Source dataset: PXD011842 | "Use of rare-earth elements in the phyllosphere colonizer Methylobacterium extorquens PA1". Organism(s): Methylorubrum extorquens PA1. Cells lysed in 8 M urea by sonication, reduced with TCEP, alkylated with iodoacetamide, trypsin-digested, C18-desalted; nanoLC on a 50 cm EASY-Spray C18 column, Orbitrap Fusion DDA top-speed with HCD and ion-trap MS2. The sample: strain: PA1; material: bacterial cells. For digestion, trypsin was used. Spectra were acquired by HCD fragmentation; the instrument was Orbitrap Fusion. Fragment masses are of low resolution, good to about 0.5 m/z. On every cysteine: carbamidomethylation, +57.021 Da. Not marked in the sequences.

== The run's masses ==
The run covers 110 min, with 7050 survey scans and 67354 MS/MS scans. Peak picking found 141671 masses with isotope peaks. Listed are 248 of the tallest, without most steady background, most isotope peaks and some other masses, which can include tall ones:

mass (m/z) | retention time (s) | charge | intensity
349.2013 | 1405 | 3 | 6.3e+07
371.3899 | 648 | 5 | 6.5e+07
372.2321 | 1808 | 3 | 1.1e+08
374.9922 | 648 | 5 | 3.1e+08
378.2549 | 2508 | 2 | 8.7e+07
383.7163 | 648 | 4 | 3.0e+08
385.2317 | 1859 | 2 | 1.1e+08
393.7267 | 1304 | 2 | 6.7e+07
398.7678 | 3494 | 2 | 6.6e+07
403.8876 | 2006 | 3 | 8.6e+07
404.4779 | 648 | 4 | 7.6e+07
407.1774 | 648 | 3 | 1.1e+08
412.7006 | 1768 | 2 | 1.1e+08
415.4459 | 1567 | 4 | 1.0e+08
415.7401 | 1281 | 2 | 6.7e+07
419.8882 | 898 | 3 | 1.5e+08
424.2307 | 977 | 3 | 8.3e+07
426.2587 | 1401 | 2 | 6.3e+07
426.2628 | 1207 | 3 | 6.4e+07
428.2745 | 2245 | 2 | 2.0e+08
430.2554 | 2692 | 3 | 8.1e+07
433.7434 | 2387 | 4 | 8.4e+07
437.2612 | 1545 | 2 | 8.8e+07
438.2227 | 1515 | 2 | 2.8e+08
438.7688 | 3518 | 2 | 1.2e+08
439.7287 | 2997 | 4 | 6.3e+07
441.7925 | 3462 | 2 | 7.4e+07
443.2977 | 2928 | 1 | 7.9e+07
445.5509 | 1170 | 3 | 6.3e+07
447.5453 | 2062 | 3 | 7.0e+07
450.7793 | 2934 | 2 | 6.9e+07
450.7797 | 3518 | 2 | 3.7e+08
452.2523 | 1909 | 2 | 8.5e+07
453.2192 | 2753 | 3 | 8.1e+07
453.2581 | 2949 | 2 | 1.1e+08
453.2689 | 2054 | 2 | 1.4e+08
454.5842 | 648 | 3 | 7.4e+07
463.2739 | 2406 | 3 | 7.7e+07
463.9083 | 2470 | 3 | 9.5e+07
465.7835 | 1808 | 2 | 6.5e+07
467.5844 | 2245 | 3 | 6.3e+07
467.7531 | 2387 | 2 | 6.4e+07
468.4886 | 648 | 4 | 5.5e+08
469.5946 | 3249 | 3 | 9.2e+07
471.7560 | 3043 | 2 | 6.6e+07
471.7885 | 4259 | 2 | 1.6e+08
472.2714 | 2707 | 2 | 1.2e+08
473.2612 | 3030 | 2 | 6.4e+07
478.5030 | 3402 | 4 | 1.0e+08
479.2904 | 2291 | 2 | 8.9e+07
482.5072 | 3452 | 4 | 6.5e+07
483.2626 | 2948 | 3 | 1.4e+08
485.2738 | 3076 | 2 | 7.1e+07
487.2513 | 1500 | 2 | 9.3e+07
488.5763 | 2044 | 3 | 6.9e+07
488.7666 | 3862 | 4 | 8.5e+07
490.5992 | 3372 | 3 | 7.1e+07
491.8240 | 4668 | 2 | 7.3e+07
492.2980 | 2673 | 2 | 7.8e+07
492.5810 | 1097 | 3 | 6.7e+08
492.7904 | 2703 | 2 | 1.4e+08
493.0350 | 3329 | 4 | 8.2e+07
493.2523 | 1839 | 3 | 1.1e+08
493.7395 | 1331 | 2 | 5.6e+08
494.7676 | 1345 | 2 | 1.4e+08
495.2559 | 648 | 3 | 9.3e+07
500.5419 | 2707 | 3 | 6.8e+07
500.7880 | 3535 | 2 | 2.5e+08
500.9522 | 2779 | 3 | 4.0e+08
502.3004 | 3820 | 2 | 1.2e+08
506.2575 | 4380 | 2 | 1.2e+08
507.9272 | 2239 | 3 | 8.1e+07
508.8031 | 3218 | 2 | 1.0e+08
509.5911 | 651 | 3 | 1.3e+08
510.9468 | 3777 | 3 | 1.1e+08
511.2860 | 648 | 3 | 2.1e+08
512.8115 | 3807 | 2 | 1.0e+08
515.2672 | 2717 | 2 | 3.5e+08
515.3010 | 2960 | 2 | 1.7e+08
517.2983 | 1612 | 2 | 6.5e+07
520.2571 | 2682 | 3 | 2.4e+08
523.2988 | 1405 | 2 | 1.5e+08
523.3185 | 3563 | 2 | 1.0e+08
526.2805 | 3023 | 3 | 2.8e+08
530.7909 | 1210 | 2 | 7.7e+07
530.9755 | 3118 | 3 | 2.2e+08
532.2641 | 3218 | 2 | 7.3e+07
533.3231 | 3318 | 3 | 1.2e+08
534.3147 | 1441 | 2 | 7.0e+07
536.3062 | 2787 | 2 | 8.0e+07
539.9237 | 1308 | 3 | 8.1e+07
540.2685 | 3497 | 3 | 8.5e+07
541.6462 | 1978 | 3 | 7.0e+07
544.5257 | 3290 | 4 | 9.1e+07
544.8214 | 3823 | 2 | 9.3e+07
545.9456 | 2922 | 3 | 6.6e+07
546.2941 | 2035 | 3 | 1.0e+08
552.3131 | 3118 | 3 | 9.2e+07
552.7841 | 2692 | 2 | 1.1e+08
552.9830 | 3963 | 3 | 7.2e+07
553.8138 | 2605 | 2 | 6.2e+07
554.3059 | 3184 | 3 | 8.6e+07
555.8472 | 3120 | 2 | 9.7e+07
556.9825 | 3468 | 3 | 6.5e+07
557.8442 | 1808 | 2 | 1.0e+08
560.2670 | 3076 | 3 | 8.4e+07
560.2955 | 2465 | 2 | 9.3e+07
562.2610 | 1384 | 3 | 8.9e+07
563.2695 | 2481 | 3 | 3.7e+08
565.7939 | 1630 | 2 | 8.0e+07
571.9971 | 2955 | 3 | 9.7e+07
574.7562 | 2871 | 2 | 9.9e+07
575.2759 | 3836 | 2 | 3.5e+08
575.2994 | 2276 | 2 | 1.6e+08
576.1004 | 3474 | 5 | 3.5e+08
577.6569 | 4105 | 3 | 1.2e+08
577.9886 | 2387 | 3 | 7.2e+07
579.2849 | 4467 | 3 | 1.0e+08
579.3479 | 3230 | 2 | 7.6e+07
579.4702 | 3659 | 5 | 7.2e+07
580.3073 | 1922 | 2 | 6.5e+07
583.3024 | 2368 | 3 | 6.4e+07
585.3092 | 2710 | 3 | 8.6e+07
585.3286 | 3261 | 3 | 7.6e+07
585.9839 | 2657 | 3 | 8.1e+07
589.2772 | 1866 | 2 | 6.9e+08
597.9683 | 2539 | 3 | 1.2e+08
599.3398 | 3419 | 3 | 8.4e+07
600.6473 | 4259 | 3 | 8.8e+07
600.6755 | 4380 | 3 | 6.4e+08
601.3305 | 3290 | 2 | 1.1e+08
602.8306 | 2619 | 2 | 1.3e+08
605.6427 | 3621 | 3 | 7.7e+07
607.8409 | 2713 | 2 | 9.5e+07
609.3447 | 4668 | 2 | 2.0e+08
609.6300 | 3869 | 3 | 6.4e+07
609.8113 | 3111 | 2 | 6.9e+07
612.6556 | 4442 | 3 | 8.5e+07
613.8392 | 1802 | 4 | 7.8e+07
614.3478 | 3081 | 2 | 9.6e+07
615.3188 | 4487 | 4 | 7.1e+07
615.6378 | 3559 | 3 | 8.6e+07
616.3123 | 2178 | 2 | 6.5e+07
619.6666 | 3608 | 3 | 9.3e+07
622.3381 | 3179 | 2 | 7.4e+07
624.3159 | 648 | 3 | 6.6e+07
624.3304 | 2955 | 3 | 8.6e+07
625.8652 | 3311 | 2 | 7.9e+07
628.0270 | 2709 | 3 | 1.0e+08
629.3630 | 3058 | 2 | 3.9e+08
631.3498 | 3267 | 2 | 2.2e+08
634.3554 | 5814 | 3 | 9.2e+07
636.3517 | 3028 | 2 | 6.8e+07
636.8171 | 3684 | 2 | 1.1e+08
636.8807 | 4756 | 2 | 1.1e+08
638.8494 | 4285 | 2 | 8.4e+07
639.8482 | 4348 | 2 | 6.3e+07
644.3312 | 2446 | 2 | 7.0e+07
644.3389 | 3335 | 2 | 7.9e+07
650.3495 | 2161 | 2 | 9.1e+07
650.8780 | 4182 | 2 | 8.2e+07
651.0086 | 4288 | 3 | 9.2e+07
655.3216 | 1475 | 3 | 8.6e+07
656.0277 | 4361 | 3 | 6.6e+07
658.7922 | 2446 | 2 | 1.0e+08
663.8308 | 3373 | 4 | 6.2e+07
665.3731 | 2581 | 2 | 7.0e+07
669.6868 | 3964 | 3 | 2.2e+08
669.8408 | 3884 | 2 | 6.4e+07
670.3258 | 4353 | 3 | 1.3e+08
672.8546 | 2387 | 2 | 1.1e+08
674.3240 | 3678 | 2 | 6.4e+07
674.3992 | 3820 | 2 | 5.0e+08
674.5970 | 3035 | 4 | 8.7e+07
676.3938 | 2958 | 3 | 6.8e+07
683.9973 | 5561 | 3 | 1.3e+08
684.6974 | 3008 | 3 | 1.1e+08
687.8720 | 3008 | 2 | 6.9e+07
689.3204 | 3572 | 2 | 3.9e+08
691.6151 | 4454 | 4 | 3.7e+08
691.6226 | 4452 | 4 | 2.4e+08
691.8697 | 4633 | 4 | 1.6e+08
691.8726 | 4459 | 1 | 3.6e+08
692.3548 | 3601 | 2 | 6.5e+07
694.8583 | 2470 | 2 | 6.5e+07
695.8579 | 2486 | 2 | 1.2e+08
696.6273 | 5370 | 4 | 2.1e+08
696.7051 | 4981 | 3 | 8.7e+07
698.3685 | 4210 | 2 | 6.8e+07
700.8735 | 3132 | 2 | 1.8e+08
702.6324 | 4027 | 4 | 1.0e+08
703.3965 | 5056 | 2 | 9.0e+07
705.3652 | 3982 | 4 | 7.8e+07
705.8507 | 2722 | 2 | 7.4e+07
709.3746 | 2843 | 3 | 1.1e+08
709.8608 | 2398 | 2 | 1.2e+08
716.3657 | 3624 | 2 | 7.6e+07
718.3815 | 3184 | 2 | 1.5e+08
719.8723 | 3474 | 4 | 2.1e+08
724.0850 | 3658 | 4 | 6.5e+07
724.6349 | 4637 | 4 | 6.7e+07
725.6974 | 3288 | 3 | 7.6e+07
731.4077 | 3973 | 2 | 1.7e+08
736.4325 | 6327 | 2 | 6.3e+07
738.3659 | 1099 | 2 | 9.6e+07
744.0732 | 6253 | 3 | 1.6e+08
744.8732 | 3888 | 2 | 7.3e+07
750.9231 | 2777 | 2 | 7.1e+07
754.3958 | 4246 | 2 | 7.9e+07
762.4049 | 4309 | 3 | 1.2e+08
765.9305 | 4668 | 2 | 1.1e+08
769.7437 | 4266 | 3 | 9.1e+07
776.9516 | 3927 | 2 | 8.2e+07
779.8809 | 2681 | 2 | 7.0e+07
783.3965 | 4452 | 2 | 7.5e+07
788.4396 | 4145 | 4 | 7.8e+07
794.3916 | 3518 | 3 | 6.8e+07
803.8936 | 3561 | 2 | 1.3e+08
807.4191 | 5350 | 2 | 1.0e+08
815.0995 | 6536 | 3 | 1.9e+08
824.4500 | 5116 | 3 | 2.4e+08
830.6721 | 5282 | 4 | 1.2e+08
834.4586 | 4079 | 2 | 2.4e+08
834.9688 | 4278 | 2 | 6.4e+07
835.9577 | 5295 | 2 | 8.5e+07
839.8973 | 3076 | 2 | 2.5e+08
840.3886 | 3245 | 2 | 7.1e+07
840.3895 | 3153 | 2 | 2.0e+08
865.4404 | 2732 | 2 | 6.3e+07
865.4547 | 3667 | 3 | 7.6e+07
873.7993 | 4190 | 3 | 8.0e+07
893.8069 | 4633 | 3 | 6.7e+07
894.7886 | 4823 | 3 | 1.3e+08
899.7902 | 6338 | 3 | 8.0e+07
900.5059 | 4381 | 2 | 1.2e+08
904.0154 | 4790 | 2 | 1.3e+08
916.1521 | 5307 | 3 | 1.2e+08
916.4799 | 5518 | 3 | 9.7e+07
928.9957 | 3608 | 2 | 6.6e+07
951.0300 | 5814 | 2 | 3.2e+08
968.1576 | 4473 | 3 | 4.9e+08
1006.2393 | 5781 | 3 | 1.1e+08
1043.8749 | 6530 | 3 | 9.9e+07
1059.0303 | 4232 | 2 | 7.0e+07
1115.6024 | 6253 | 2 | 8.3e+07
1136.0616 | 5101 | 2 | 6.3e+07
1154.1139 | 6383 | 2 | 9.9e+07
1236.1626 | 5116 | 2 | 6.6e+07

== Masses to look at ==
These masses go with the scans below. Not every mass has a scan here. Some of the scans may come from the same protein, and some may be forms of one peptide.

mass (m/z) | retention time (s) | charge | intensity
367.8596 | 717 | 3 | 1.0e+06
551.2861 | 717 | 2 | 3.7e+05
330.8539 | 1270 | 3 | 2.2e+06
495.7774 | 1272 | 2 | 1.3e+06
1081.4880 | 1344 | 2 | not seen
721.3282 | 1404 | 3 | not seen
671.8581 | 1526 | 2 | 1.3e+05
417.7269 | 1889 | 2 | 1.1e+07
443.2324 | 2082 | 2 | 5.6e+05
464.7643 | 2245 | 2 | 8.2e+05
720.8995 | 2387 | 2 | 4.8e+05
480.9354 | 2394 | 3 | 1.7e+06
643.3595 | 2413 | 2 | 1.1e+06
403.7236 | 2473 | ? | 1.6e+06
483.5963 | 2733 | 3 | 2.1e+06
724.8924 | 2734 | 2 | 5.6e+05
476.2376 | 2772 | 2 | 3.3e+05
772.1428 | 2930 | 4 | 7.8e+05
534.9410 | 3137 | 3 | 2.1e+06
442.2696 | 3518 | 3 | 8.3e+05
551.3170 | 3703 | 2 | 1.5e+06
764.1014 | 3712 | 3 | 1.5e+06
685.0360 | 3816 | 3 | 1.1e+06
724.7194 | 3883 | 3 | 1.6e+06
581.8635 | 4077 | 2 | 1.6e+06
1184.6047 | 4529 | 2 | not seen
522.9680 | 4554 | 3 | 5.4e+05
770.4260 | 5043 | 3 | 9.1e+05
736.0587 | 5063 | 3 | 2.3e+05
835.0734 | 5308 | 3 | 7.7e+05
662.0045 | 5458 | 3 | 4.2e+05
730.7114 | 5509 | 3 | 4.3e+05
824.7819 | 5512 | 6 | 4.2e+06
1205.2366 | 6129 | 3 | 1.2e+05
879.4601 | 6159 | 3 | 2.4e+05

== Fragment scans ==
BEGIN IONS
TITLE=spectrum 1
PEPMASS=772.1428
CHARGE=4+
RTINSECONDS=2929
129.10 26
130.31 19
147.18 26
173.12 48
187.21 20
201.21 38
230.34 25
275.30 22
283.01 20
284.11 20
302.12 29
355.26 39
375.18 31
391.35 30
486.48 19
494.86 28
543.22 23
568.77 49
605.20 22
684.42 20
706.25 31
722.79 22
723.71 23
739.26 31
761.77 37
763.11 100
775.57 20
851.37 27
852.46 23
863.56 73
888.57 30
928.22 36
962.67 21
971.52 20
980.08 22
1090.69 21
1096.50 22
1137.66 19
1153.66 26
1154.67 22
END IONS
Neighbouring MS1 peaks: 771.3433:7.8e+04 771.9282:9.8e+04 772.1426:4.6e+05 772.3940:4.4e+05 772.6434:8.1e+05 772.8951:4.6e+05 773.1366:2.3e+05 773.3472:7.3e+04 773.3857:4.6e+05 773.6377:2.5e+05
Peptide call: TVTATGQTKPPAPGQTQGDISSVSQEQMLK [90%]
Peak assignments: 129.10 (y1-H2O+) | 147.18 (y1+) | 173.12 (a2+) | 187.21 (b4++ or y3-H2O++) | 201.21 (b2+) | 302.12 (b3+) | 355.26 (b4-H2O+) | 391.35 (y3+) | 568.77 (y10++) | 775.57 (y14++) | 863.56 (y7+) | 888.57 (b9+) | 962.67 (y8+) | 1090.69 (y21-H2O++) | 1153.66 (b12+) | 1154.67 (b12+ M+1)

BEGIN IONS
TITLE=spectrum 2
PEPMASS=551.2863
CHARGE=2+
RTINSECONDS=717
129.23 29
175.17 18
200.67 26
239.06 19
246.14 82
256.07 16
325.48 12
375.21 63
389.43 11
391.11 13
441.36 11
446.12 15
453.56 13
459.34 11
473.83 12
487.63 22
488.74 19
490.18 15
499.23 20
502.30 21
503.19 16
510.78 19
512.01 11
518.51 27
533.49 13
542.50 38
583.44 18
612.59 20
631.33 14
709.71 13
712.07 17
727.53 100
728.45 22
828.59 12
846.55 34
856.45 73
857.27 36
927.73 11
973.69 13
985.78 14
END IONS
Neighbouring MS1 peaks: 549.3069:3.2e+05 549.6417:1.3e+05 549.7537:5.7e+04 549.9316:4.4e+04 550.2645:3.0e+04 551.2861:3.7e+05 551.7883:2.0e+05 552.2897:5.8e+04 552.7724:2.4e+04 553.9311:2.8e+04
Peptide call: VRNELDEAR [99%]
Peak assignments: 175.17 (y1+) | 239.06 (b2-NH3+) | 246.14 (y2+) | 256.07 (b2+) | 375.21 (y3+) | 490.18 (y4+) | 499.23 (b4+) | 542.50 (parent-H2O++) | 727.53 (b6+) | 728.45 (b6+ M+1) | 846.55 (y7+) | 856.45 (b7+) | 857.27 (b7+ M+1)

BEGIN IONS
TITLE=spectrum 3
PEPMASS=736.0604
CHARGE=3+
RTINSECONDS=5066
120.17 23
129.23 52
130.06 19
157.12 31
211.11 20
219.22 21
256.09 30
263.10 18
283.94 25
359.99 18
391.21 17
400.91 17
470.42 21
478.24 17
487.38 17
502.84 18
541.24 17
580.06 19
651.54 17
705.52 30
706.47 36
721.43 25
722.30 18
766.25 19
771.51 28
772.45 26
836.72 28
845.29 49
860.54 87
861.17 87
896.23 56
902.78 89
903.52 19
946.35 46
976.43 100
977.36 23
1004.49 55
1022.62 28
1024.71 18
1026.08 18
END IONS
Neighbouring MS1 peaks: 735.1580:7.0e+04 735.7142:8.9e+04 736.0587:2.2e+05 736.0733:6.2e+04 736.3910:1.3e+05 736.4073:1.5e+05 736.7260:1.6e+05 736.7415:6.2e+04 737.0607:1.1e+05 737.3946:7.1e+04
Peptide call: GVVFDTGGLDIKPASNMLLMK [90%]
Peak assignments: 120.17 (Imm-F) | 129.23 (a2+ or y1-H2O+) | 157.12 (b2+) | 256.09 (b3+) | 391.21 (y3+) | 487.38 (y4-NH3+) | 502.84 (y9++) | 766.25 (y14++) | 845.29 (y16++) | 902.78 (y17++) | 976.43 (y18++) | 1004.49 (y9+)

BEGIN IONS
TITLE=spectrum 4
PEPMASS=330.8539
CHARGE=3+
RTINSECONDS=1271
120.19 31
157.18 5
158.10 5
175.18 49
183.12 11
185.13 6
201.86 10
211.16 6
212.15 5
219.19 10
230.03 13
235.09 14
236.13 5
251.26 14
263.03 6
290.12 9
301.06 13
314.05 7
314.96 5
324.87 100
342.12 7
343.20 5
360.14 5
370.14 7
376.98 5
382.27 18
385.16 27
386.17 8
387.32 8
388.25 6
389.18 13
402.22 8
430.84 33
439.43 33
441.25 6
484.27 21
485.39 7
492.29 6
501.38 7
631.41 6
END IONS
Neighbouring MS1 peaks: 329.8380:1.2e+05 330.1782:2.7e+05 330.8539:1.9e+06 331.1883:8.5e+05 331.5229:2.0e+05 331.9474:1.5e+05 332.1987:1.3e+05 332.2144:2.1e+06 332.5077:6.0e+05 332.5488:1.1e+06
Peptide call: LNDFVARR [99%]
Peak assignments: 120.19 (Imm-F) | 175.18 (y1+) | 201.86 (y3++) | 211.16 (b2-NH3+) | 251.26 (y4++) | 324.87 (y5++) | 382.27 (y6++) | 402.22 (y3+) | 439.43 (y7++) | 501.38 (y4+)

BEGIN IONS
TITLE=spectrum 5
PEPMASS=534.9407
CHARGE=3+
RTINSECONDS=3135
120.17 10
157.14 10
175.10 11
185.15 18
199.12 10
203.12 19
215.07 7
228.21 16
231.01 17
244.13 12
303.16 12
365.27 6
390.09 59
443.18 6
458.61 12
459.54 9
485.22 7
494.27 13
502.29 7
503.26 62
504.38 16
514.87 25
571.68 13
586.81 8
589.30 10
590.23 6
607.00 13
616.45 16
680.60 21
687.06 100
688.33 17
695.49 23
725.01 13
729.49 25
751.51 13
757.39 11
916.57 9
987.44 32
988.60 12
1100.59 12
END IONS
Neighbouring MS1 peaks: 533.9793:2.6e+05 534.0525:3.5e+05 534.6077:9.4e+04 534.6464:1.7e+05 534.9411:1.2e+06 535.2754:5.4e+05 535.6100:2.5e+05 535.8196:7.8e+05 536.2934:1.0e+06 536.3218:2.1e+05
Peptide call: TEAEREAEAIISGAR [99%]
Peak assignments: 157.14 (y1-H2O+) | 175.10 (y1+) | 203.12 (a2+) | 228.21 (y2-H2O+) | 231.01 (b2+) | 303.16 (y3+) | 390.09 (y4+) | 458.61 (b8++ or y13+++) | 494.27 (b9++) | 503.26 (y5+) | 504.38 (y5+ M+1) | 586.81 (y11++) | 616.45 (y6+) | 687.06 (y13++) | 688.33 (a6+) | 751.51 (y14++) | 916.57 (b8+) | 987.44 (b9+) | 988.60 (b9+ M+1) | 1100.59 (b10+)

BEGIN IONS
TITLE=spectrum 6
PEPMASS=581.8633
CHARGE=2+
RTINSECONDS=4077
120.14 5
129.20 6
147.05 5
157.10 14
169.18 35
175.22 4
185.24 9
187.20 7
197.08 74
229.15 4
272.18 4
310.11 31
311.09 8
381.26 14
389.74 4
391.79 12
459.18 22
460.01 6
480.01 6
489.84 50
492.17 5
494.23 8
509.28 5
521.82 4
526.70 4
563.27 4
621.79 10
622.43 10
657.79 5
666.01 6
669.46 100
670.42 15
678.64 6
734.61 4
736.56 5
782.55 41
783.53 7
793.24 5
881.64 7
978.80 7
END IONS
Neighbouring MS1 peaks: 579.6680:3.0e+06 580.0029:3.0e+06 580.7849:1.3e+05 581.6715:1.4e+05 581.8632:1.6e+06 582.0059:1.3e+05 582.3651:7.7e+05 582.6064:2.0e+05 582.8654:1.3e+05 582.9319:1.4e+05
Peptide call: ALPVLPLPSGAK [99%]
Peak assignments: 129.20 (y1-H2O+) | 147.05 (y1+) | 157.10 (a2+) | 185.24 (b2+) | 381.26 (b4+) | 391.79 (y8++) | 459.18 (y5+) | 460.01 (y5+ M+1) | 489.84 (y10++) | 494.23 (b5+) | 669.46 (y7+) | 670.42 (y7+ M+1) | 782.55 (y8+) | 881.64 (y9+) | 978.80 (y10+)

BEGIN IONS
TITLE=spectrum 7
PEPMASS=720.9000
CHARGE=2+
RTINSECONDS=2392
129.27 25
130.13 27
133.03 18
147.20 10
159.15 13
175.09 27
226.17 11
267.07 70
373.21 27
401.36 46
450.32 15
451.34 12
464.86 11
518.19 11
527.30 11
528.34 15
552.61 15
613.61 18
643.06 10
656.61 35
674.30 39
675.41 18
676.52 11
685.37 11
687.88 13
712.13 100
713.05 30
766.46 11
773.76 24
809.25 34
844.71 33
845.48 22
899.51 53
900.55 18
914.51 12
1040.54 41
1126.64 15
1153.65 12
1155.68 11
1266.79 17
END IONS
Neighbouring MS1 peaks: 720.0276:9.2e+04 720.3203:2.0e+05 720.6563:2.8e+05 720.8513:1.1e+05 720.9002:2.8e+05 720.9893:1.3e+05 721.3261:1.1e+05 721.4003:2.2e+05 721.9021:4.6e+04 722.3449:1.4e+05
Peptide call: ERLQGAAAQDLLR [99%]
Peak assignments: 175.09 (y1+) | 401.36 (y3+) | 527.30 (b4+) | 656.61 (y12++) | 712.13 (parent-H2O++) | 914.51 (y9+) | 1040.54 (b10+) | 1153.65 (b11+) | 1155.68 (y11+) | 1266.79 (b12+)

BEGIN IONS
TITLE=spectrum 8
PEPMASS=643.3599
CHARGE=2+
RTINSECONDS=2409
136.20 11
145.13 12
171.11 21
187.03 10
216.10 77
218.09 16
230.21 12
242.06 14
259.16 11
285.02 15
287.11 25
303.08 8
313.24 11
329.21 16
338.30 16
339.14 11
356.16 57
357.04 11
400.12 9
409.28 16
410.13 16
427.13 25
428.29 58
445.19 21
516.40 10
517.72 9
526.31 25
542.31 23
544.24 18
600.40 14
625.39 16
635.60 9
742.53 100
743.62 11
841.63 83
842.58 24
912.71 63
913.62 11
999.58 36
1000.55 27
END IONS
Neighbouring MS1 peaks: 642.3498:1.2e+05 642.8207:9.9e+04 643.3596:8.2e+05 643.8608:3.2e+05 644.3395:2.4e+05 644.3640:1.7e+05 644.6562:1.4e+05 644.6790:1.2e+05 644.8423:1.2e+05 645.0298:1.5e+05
Peptide call: SGAASAVVTNPIAK [99%]
Peak assignments: 145.13 (b2+) | 216.10 (b3+) | 218.09 (y2+) | 259.16 (a4+) | 287.11 (b4+) | 313.24 (y3-H2O+) | 356.16 (b5-H2O+) | 357.04 (b5-H2O+ M+1) | 427.13 (b6-H2O+) | 428.29 (y4+) | 445.19 (b6+) | 526.31 (b7-H2O+) | 542.31 (y5+) | 544.24 (b7+) | 625.39 (y6-H2O+ or b8-H2O+) | 742.53 (y7+) | 743.62 (y7+ M+1) | 841.63 (y8+) | 842.58 (y8+ M+1) | 912.71 (y9+) | 913.62 (y9+ M+1) | 999.58 (y10+) | 1000.55 (y10+ M+1)

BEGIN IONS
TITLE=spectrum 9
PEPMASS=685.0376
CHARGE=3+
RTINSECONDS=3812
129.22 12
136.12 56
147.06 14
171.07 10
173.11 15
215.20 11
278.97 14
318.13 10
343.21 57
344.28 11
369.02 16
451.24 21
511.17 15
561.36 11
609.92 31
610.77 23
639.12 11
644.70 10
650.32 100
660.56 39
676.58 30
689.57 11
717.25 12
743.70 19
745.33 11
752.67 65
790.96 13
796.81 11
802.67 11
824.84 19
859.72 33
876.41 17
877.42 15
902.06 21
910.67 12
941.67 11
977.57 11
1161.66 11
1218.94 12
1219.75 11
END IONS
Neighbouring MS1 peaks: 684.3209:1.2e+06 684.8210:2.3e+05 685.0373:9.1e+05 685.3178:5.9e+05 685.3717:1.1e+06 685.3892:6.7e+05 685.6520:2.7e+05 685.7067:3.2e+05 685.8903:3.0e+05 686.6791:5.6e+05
Peptide call: ATYDVALTPTHDQALIPVK [99%]
Peak assignments: 136.12 (Imm-Y) | 147.06 (y1+) | 173.11 (b2+) | 318.13 (b3-H2O+) | 343.21 (y3+) | 451.24 (b4+) | 511.17 (y9++) | 561.36 (y10++) | 609.92 (y11++) | 660.56 (y12++) | 717.25 (y13++) | 752.67 (y14++) | 859.72 (y16++)

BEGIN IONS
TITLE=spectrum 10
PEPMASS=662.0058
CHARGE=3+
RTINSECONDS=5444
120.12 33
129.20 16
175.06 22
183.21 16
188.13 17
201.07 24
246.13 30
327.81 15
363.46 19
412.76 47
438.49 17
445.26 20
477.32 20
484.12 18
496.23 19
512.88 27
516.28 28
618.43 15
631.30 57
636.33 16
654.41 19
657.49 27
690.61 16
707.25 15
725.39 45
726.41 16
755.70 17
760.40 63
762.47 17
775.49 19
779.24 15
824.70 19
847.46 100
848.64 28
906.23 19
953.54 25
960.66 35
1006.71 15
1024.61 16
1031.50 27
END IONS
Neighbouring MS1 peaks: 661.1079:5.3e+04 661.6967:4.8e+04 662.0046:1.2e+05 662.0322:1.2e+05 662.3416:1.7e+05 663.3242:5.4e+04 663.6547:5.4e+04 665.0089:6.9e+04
Peptide call: PSTPLSAAVEALSEDAAQAR [99%]
Peak assignments: 175.06 (y1+) | 246.13 (y2+) | 327.81 (b7++) | 412.76 (b9++) | 445.26 (y4+) | 477.32 (b10++) | 496.23 (b5+) | 512.88 (b11++) | 516.28 (y5+) | 631.30 (y6+) | 636.33 (b7-H2O+) | 654.41 (b7+) | 725.39 (b8+) | 726.41 (b8+ M+1) | 760.40 (y7+) | 847.46 (y8+) | 848.64 (y8+ M+1) | 953.54 (b10+) | 960.66 (y9+) | 1024.61 (b11+) | 1031.50 (y10+)

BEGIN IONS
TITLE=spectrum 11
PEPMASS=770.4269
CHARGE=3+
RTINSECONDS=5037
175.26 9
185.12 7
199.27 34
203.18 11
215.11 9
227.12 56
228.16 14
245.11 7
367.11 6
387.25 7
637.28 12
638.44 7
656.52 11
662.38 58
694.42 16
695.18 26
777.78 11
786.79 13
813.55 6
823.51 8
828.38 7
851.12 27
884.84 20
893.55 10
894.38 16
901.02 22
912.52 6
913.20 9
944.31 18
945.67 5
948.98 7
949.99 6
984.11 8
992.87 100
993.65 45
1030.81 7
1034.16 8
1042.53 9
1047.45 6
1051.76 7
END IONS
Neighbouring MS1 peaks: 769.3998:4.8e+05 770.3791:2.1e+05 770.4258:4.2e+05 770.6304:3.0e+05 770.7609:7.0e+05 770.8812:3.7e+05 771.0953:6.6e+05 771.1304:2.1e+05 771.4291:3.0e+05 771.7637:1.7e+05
Peptide call: LIVPSVENAIAGDAFRPGDVIR [90%]
Peak assignments: 175.26 (y1+) | 199.27 (a2+) | 227.12 (b2+) | 387.25 (y3+) | 637.28 (y12++) | 656.52 (y6+) | 662.38 (y19+++) | 695.18 (y20+++) | 777.78 (y15-H2O++) | 786.79 (y15++) | 851.12 (y16++) | 944.31 (y18++) | 992.87 (y19++) | 1030.81 (y9+) | 1042.53 (y20++)

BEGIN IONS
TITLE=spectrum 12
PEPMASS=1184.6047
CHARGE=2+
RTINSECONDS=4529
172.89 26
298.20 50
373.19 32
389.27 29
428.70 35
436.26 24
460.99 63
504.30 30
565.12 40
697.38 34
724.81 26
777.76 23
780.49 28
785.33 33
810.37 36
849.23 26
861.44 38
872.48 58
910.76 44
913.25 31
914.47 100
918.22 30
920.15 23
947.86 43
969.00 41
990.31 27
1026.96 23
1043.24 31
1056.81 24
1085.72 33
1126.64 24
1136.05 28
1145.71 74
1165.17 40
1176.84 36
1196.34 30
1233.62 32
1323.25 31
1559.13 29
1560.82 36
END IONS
Peptide call: unidentified

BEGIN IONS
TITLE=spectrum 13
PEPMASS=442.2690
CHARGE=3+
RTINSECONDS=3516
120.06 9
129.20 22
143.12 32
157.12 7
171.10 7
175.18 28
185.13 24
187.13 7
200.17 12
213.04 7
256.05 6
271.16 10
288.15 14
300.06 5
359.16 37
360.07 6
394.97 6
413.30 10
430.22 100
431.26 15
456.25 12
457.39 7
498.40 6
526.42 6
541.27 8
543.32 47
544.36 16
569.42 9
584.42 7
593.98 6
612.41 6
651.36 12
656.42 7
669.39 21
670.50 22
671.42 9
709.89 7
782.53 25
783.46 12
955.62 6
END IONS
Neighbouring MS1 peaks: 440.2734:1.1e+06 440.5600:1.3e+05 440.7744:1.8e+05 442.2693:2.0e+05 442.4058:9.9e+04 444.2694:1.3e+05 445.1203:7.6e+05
Peptide call: GIAKPDSLIAALR [50%] or GLAKPDSLIAALR [50%]
Leucine and isoleucine cannot be told apart here.
Peak assignments for the first candidate: 143.12 (a2+) | 157.12 (y1-H2O+) | 171.10 (b2+) | 175.18 (y1+) | 271.16 (y2-NH3+) | 288.15 (y2+) | 359.16 (y3+) | 360.07 (y3+ M+1) | 413.30 (y4-NH3+) | 430.22 (y4+) | 431.26 (y4+ M+1) | 543.32 (y5+) | 544.36 (y5+ M+1) | 651.36 (b7-H2O+) | 656.42 (y6+) | 669.39 (b7+) | 782.53 (b8+) | 783.46 (b8+ M+1) | 955.62 (y9+)

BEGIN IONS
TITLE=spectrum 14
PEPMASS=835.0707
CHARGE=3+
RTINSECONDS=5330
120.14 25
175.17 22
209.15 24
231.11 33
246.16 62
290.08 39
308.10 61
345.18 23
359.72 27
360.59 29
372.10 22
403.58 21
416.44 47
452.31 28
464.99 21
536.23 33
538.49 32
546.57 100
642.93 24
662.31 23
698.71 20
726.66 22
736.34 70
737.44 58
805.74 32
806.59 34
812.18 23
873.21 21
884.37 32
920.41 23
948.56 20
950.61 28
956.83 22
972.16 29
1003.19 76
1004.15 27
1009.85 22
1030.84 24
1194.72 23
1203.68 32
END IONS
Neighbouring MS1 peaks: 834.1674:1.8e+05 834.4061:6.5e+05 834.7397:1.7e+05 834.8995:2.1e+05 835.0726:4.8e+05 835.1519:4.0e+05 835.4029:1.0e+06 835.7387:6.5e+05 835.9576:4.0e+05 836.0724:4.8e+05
Peptide call: HAVPMLSLGNAFADEDVDEFVAR [99%]
Peak assignments: 120.14 (Imm-F) | 175.17 (y1+) | 209.15 (b2+) | 246.16 (y2+) | 290.08 (b3-H2O+) | 308.10 (b3+) | 345.18 (y3+) | 536.23 (b5+) | 546.57 (b11++) | 736.34 (y6+ or b7+) | 884.37 (y16++ or b17++) | 950.61 (y8+)

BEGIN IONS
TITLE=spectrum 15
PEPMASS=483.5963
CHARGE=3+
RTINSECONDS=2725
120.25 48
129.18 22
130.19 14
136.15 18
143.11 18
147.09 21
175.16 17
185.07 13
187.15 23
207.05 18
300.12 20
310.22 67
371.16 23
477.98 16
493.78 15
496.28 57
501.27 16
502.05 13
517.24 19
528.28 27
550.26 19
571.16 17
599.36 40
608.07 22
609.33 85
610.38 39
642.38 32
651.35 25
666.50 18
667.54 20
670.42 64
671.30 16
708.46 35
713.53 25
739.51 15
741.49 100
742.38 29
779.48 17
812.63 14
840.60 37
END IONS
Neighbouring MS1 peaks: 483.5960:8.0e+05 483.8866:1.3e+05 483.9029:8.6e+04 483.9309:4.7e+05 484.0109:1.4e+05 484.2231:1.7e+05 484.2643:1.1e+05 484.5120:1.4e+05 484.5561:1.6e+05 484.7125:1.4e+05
Peptide call: LREEAAAVLADYK [99%]
Peak assignments: 129.18 (y1-H2O+) | 136.15 (Imm-Y) | 147.09 (y1+) | 300.12 (b5++) | 310.22 (y2+) | 496.28 (y4+) | 528.28 (b4+) | 599.36 (b5+) | 609.33 (y5+) | 610.38 (y5+ M+1) | 670.42 (b6+) | 671.30 (b6+ M+1) | 708.46 (y6+) | 741.49 (b7+) | 742.38 (b7+ M+1) | 779.48 (y7+) | 840.60 (b8+)

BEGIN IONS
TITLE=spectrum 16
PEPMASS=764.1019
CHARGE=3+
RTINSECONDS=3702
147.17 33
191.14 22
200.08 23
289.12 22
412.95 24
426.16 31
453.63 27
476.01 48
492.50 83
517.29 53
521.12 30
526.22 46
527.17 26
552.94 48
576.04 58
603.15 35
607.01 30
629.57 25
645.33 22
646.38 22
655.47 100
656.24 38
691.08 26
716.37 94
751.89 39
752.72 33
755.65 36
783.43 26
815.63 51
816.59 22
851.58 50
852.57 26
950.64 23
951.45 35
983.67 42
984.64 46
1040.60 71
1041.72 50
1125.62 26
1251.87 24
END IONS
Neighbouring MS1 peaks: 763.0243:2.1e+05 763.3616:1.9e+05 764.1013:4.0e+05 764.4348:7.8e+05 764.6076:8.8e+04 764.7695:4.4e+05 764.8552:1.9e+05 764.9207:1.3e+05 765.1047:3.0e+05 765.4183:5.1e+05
Peptide call: LDGRPAVAAVTAQGPAVSGLAVAAK [90%]
Peak assignments: 147.17 (y1+) | 200.08 (y2-H2O+) | 289.12 (y3+) | 426.16 (b9++) | 476.01 (b10++) | 492.50 (y11++) | 521.12 (y12++) | 526.22 (b11++) | 552.94 (b12-H2O++) | 629.57 (y7+) | 645.33 (b14-H2O++) | 716.37 (y8+) | 815.63 (y9+) | 816.59 (y9+ M+1) | 851.58 (b9+) | 852.57 (b9+ M+1) | 950.64 (b10+) | 983.67 (y11+) | 1040.60 (y12+) | 1041.72 (y12+ M+1)

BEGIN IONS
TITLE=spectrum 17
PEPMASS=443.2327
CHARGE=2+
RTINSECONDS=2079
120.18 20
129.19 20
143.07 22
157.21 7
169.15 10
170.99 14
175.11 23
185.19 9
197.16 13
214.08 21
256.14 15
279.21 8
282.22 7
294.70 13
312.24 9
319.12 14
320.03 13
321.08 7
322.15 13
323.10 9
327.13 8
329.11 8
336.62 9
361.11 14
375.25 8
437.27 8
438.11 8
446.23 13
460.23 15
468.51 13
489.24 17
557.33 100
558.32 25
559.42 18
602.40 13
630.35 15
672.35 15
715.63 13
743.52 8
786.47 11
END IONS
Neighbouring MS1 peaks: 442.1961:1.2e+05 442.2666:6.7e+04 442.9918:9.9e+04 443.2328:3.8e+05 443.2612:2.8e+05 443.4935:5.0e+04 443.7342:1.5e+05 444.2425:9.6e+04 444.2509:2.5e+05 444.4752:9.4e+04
Peptide call: VNDPVWR [99%]
Peak assignments: 157.21 (y1-H2O+) | 175.11 (y1+) | 197.16 (b2-NH3+) | 214.08 (b2+) | 279.21 (y4++) | 329.11 (b3+) | 361.11 (y2+) | 460.23 (y3+) | 557.33 (y4+) | 558.32 (y4+ M+1) | 672.35 (y5+) | 786.47 (y6+)

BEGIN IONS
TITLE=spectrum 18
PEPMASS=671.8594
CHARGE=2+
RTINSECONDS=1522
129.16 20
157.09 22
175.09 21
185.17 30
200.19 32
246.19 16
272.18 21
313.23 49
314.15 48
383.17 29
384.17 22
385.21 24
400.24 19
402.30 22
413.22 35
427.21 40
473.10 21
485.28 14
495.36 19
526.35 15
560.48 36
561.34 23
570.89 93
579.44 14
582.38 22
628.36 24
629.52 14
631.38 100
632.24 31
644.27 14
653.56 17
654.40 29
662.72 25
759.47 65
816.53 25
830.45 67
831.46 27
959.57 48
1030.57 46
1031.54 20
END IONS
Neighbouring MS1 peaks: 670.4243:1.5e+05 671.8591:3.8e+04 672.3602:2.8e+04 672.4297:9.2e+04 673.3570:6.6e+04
Peptide call: IAQAEAQASAQVR [99%]
Peak assignments: 157.09 (a2+ or y1-H2O+) | 175.09 (y1+) | 185.17 (b2+) | 313.23 (b3+) | 385.21 (y3-NH3+) | 402.30 (y3+) | 485.28 (a5+) | 495.36 (b5-H2O+) | 560.48 (y5+) | 631.38 (y6+) | 632.24 (y6+ M+1) | 662.72 (parent-H2O++) | 759.47 (y7+) | 830.45 (y8+) | 831.46 (y8+ M+1) | 959.57 (y9+) | 1030.57 (y10+) | 1031.54 (y10+ M+1)

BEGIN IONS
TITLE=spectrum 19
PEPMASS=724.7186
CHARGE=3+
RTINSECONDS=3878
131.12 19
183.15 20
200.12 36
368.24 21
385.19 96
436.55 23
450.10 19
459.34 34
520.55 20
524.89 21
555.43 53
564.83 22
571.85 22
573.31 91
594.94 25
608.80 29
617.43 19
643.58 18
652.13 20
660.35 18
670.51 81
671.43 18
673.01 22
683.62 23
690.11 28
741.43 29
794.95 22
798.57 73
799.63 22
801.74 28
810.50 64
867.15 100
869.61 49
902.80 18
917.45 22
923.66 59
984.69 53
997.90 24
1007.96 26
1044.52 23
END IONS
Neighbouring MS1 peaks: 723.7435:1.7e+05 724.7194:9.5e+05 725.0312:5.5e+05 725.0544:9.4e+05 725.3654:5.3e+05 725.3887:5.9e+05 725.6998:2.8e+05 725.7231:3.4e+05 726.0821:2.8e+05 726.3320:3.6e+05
Peptide call: SAPLSQHGPSLLDAGADAVPIR [90%]
Peak assignments: 131.12 (a2+) | 368.24 (y3-NH3+) | 385.19 (y3+) | 555.43 (y5+) | 573.31 (y17+++) | 594.94 (b12++) | 643.58 (b13-H2O++) | 670.51 (y6+) | 671.43 (y6+ M+1) | 741.43 (y7+) | 794.95 (y16++) | 798.57 (y8+) | 799.63 (y8+ M+1) | 869.61 (y9+) | 902.80 (y18++) | 984.69 (y10+) | 1007.96 (y20++)

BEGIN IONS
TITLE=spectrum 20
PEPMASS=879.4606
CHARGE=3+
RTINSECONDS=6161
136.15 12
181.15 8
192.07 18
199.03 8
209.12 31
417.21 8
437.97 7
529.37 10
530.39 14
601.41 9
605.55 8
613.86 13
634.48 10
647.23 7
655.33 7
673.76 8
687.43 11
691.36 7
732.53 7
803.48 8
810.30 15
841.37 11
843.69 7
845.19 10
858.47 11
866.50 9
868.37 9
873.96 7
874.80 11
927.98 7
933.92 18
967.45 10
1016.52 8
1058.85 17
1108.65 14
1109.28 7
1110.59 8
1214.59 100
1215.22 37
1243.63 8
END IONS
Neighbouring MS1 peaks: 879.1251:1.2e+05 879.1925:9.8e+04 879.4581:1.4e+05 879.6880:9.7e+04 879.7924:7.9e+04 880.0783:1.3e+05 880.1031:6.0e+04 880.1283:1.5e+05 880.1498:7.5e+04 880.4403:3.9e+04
Peptide call: no confident match

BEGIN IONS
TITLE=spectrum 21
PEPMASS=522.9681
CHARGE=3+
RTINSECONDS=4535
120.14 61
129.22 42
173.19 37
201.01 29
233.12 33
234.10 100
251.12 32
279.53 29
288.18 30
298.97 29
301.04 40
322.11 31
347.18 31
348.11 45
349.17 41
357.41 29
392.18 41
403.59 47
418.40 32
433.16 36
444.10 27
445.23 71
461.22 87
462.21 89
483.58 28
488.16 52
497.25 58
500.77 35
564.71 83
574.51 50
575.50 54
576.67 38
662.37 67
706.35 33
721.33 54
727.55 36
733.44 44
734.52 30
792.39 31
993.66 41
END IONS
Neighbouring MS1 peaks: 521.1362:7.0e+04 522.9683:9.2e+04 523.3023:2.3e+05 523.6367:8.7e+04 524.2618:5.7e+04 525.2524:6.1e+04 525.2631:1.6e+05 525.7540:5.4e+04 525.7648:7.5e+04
Peptide call: LPLHLPYASLLDSK [99%]
Peak assignments: 234.10 (y2+) | 288.18 (y5++ or b5++) | 444.10 (y4-H2O+ or b8-H2O++) | 461.22 (b4+) | 462.21 (y4+) | 497.25 (y9++ or b9++) | 574.51 (b5+) | 575.50 (y5+) | 662.37 (y6+) | 727.55 (y13++) | 733.44 (y7+) | 993.66 (y9+)

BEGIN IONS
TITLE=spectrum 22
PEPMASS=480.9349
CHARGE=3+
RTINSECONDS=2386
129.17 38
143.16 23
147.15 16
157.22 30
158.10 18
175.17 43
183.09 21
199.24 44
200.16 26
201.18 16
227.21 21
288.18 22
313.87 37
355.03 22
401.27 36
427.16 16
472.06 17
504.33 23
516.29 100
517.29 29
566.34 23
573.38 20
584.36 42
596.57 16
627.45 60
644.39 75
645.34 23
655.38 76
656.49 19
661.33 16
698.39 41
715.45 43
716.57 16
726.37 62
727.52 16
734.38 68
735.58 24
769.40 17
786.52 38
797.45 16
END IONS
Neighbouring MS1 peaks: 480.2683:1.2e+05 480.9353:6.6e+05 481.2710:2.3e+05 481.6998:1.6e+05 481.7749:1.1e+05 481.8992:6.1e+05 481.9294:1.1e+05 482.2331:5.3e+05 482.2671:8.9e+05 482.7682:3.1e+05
Peptide call: ERLQGAAAQDLLR [99%]
Peak assignments: 157.22 (y1-H2O+) | 175.17 (y1+) | 288.18 (y2+) | 401.27 (y3+) | 516.29 (y4+) | 517.29 (y4+ M+1) | 566.34 (b5-H2O+) | 584.36 (b5+) | 644.39 (y5+) | 645.34 (y5+ M+1) | 655.38 (b6+) | 715.45 (y6+) | 716.57 (y6+ M+1) | 726.37 (b7+) | 727.52 (b7+ M+1) | 769.40 (y7-NH3+) | 786.52 (y7+) | 797.45 (b8+)

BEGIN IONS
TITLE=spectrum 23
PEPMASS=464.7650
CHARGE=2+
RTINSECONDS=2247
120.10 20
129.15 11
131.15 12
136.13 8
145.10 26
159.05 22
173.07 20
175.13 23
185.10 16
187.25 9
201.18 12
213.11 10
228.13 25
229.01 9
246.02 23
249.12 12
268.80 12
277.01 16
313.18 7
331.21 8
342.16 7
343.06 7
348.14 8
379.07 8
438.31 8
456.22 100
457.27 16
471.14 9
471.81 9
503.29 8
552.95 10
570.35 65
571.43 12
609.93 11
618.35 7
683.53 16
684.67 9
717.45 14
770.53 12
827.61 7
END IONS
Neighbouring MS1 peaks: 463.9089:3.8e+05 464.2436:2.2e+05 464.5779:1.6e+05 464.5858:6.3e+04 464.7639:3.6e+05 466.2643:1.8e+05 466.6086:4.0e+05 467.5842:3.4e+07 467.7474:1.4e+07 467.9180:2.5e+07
Peptide call: TGSLNPLAR [99%]
Peak assignments: 131.15 (a2+) | 159.05 (b2+) | 175.13 (y1+) | 228.13 (b3-H2O+ or y2-H2O+) | 246.02 (y2+ or b3+) | 438.31 (y4-H2O+) | 570.35 (y5+) | 571.43 (y5+ M+1) | 683.53 (y6+ or b7+) | 770.53 (y7+) | 827.61 (y8+)

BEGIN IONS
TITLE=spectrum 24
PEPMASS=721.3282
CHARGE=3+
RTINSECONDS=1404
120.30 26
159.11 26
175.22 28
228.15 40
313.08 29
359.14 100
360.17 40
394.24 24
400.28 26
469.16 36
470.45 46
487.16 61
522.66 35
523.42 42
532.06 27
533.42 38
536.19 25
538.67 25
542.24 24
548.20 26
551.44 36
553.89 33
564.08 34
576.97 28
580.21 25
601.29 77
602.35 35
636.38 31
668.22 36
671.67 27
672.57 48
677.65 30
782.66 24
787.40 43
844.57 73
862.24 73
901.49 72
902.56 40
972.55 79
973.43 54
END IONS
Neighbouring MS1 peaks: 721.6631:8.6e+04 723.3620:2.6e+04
Peptide call: GSTGADTVQTNSAAGGN(+0.98)ANQPSR [70%] or GSTGADTVQTNSAAGGNAN(+0.98)QPSR [15%]
The fragments leave the site open.
Peak assignments for the first candidate: 175.22 (y1+) | 228.15 (b3-H2O+) | 359.14 (y3+) | 394.24 (y7++) | 487.16 (y4+) | 522.66 (y11++) | 551.44 (b12-H2O++) | 601.29 (y5+) | 602.35 (y5+ M+1) | 672.57 (y6+) | 787.40 (y7+) | 844.57 (y8+) | 901.49 (y9+) | 972.55 (y10+) | 973.43 (y10+ M+1)

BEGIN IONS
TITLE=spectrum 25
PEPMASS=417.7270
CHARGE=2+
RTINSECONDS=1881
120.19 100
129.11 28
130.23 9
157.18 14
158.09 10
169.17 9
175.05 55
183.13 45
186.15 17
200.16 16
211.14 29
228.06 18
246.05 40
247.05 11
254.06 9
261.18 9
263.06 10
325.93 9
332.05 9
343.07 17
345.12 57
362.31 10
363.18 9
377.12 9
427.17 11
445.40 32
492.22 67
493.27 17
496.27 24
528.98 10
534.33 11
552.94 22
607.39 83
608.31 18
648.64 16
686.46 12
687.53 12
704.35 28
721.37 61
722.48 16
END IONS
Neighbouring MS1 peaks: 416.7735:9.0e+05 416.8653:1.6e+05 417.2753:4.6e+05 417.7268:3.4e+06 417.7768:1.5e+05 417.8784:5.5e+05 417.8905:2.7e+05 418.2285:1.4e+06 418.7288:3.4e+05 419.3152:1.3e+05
Against scan 4, this peptide measures about 156.10 Da lighter. The peaks in common include that scan's y1+. Shifted by that mass: that scan's y3+ to 246.05 (y2+ here), y4+ to 345.12 (y3+ here).
Peptide call: LNDFVAR [99%]
Peak assignments: 120.19 (Imm-F) | 175.05 (y1+) | 200.16 (a2+) | 211.14 (b2-NH3+) | 228.06 (b2+) | 246.05 (y2+) | 343.07 (b3+) | 345.12 (y3+) | 492.22 (y4+) | 493.27 (y4+ M+1) | 607.39 (y5+) | 608.31 (y5+ M+1) | 721.37 (y6+) | 722.48 (y6+ M+1)

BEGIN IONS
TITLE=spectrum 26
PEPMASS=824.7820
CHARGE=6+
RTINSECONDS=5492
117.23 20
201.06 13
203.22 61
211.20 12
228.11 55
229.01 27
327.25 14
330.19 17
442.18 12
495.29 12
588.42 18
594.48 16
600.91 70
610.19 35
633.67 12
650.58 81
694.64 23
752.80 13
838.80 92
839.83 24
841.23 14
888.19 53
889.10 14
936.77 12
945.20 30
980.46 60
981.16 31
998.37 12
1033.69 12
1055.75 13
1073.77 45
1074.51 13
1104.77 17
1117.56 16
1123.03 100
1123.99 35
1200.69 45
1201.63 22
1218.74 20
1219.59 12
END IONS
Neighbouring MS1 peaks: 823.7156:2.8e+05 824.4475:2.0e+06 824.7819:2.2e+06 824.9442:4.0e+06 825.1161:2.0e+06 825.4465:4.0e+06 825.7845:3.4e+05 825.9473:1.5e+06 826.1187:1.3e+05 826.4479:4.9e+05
Peptide call: unidentified

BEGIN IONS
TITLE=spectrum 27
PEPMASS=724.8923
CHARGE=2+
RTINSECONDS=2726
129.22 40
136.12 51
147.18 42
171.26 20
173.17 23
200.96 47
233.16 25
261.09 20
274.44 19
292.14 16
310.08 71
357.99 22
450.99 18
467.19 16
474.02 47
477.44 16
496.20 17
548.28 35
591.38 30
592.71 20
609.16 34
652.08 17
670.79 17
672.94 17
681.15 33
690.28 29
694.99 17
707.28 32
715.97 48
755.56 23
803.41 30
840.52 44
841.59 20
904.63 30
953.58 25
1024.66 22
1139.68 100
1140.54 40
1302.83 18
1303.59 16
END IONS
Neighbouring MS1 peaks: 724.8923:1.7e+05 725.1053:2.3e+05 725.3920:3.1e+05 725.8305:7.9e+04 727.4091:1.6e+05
Same neutral mass as scan 15, at another charge and at about the same time. Recurring here: that scan's b8+, y1+, y2+ and y4+.
Peptide call: LREEAAAVLADYK [99%]
Peak assignments: 129.22 (y1-H2O+) | 136.12 (Imm-Y) | 147.18 (y1+) | 292.14 (y2-H2O+) | 310.08 (y2+) | 477.44 (b9++) | 496.20 (y4+) | 591.38 (y5-H2O+) | 652.08 (b12++) | 715.97 (parent-H2O++) | 840.52 (b8+) | 841.59 (b8+ M+1) | 904.63 (y9-NH3+) | 953.58 (b9+) | 1024.66 (b10+) | 1139.68 (b11+) | 1140.54 (b11+ M+1) | 1302.83 (b12+)

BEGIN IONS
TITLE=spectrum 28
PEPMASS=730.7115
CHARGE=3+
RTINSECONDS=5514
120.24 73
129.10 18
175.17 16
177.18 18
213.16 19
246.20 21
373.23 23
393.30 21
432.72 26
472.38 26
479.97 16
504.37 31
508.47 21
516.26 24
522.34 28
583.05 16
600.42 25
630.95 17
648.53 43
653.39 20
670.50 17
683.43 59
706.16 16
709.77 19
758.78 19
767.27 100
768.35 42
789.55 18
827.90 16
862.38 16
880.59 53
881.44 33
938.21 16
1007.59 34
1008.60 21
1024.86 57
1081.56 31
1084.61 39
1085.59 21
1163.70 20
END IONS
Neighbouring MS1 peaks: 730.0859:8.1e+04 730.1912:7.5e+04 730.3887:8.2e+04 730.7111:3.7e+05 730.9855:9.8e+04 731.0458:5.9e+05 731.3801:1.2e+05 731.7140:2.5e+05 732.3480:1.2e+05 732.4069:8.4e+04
Peptide call: LVIHNAPFDVGFLNMEFAR [99%]
Peak assignments: 120.24 (Imm-F) | 175.17 (y1+) | 213.16 (b2+) | 246.20 (y2+) | 373.23 (b7++) | 393.30 (y3+) | 504.37 (b9++) | 522.34 (y4+) | 648.53 (b6+) | 653.39 (y5+) | 767.27 (y6+) | 768.35 (y6+ M+1) | 880.59 (y7+) | 881.44 (y7+ M+1) | 1007.59 (b9+) | 1084.61 (y9+) | 1085.59 (y9+ M+1) | 1163.70 (b11+)

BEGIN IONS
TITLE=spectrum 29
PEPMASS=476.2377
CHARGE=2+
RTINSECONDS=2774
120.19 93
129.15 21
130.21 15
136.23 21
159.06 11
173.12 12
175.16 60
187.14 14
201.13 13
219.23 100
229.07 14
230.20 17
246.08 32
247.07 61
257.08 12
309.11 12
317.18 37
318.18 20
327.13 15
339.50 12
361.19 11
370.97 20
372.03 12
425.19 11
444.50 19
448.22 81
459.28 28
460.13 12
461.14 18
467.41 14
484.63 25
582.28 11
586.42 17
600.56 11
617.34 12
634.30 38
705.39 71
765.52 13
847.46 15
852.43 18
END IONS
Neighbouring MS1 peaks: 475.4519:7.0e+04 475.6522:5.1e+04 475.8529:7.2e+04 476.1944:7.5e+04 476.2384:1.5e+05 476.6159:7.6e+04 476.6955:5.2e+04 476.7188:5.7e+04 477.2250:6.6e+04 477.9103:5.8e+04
Peptide call: VFAWSADR [99%]
Peak assignments: 120.19 (Imm-F) | 159.06 (Imm-W) | 175.16 (y1+) | 219.23 (a2+) | 229.07 (b2-H2O+) | 247.07 (b2+) | 318.18 (b3+) | 361.19 (y3+) | 448.22 (y4+) | 467.41 (parent-H2O++) | 634.30 (y5+) | 705.39 (y6+) | 852.43 (y7+)

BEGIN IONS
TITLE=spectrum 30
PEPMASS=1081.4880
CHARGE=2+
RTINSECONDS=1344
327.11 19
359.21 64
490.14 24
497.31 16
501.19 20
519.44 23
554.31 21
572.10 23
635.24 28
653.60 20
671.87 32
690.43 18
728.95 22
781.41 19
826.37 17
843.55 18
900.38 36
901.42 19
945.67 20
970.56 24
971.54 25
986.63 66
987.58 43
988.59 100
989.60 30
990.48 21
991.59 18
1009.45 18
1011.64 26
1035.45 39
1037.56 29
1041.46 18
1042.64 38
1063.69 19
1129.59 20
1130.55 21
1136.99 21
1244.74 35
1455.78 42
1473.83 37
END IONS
Peptide call: GSTGADTVQTN(+0.98)SAAGGNANQPSR [70%] or GSTGADTVQ(+0.98)TNSAAGGNANQPSR [15%]
The fragments leave the site open.
Peak assignments for the first candidate: 359.21 (y3+) | 572.10 (b7-H2O+) | 826.37 (y8-NH3+) | 843.55 (y8+) | 900.38 (y9+) | 971.54 (y10+) | 1009.45 (y21++) | 1042.64 (y11+) | 1129.59 (y12+) | 1244.74 (y13+) | 1473.83 (y15+)

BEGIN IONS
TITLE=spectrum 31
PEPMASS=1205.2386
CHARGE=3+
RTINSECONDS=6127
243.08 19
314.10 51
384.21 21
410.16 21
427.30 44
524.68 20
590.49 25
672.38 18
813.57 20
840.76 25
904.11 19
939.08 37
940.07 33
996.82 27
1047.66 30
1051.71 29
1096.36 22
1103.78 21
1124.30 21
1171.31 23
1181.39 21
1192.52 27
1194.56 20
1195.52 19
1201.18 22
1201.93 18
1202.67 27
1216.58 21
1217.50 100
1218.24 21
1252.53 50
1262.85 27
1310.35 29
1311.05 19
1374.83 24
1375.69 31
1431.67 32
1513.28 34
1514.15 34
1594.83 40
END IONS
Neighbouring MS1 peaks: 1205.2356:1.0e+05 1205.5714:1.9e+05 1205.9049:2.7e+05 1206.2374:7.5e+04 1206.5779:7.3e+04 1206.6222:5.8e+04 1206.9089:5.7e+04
Peptide call: ANQLYYNEDAPELTDAEYDALRQELEAIEAR [90%]
Peak assignments: 314.10 (b3+) | 427.30 (b4+) | 590.49 (b5+) | 939.08 (y16++) | 996.82 (y17++) | 1103.78 (y19++) | 1216.58 (y21++) | 1252.53 (y22++) | 1262.85 (b11-NH3+) | 1431.67 (y25++) | 1514.15 (y13+)

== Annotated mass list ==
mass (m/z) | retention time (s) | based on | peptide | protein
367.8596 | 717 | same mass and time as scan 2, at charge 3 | VRNELDEAR | atpF1
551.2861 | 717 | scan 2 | VRNELDEAR | atpF1
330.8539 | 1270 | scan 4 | LNDFVARR | atpF1
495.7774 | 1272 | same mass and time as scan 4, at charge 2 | LNDFVARR | atpF1
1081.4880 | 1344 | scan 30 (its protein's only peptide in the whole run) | GSTGADTVQTN(+0.98)SAAGGNANQPSR (site uncertain) | Lipoprotein (A0A1S1P8N2) (rests on one peptide)
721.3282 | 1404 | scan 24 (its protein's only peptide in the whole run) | GSTGADTVQTNSAAGGN(+0.98)ANQPSR (site uncertain) | Lipoprotein (A0A1S1P8N2) (rests on one peptide)
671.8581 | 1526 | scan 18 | IAQAEAQASAQVR | atpF1
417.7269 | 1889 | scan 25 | LNDFVAR | atpF1
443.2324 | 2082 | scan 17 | VNDPVWR | Leucyl aminopeptidase (B7KT10)
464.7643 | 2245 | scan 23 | TGSLNPLAR | ligA
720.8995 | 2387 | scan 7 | ERLQGAAAQDLLR | atpF1
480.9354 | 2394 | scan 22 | ERLQGAAAQDLLR | atpF1
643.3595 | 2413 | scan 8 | SGAASAVVTNPIAK | pdxA
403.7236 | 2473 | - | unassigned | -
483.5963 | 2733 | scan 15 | LREEAAAVLADYK | atpF1
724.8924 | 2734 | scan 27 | LREEAAAVLADYK | atpF1
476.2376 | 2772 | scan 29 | VFAWSADR | Putative alpha/beta hydrolase, putative magnesium chelatase accessory protein (A0A2N9APW4)
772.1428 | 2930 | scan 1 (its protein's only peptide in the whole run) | TVTATGQTKPPAPGQTQGDISSVSQEQMLK | Uncharacterized protein (A0AAX3WN68) (rests on one peptide)
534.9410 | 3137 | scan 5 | TEAEREAEAIISGAR | atpF1
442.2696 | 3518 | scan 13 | GIAKPDSLIAALR (I or L uncertain) | pdxA
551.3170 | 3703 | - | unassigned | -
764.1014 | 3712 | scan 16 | LDGRPAVAAVTAQGPAVSGLAVAAK | Uncharacterized protein (A0A2N9AK74)
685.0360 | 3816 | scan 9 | ATYDVALTPTHDQALIPVK | pdxA
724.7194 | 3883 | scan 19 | SAPLSQHGPSLLDAGADAVPIR | Leucyl aminopeptidase (B7KT10)
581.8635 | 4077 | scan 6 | ALPVLPLPSGAK | pdxA
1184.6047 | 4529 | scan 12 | unassigned | -
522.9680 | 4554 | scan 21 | LPLHLPYASLLDSK | Leucyl aminopeptidase (B7KT10)
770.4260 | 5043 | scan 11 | LIVPSVENAIAGDAFRPGDVIR | Leucyl aminopeptidase (B7KT10)
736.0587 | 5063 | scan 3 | GVVFDTGGLDIKPASNMLLMK | Leucyl aminopeptidase (B7KT10)
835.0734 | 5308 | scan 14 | HAVPMLSLGNAFADEDVDEFVAR | ligA
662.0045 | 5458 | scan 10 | PSTPLSAAVEALSEDAAQAR | ligA
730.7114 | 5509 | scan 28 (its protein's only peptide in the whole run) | LVIHNAPFDVGFLNMEFAR | dnaQ (rests on one peptide)
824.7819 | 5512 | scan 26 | unassigned | -
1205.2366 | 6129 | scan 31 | ANQLYYNEDAPELTDAEYDALRQELEAIEAR | ligA
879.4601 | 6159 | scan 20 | unassigned | -

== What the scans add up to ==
- Scans 2, 4, 5, 7, 15, 18, 22, 25 and 27: 7 peptides of ATP synthase subunit b 1 (atpF1, A9VYW7, Methylorubrum extorquens). These scans cover residues 40-48, 50-62, 66-80, 94-101, 109-121 and 138-150 of its 162 residues.
- Scans 3, 11, 17, 19 and 21: 5 peptides of Leucyl aminopeptidase (Mchl_3202, B7KT10, Methylorubrum extorquens). These scans cover residues 2-23, 235-255, 282-303 and 377-397 of its 469 residues.
- Scans 6, 8, 9 and 13: 4 peptides of 4-hydroxythreonine-4-phosphate dehydrogenase (pdxA, A9VXC3, Methylorubrum extorquens). These scans cover residues 75-86, 115-128, 266-284 and 317-329 of its 349 residues.
- Scans 10, 14, 23 and 31: 4 peptides of DNA ligase (ligA, A9VWA4, Methylorubrum extorquens). These scans cover residues 2-21, 32-62, 89-111 and 349-357 of its 814 residues.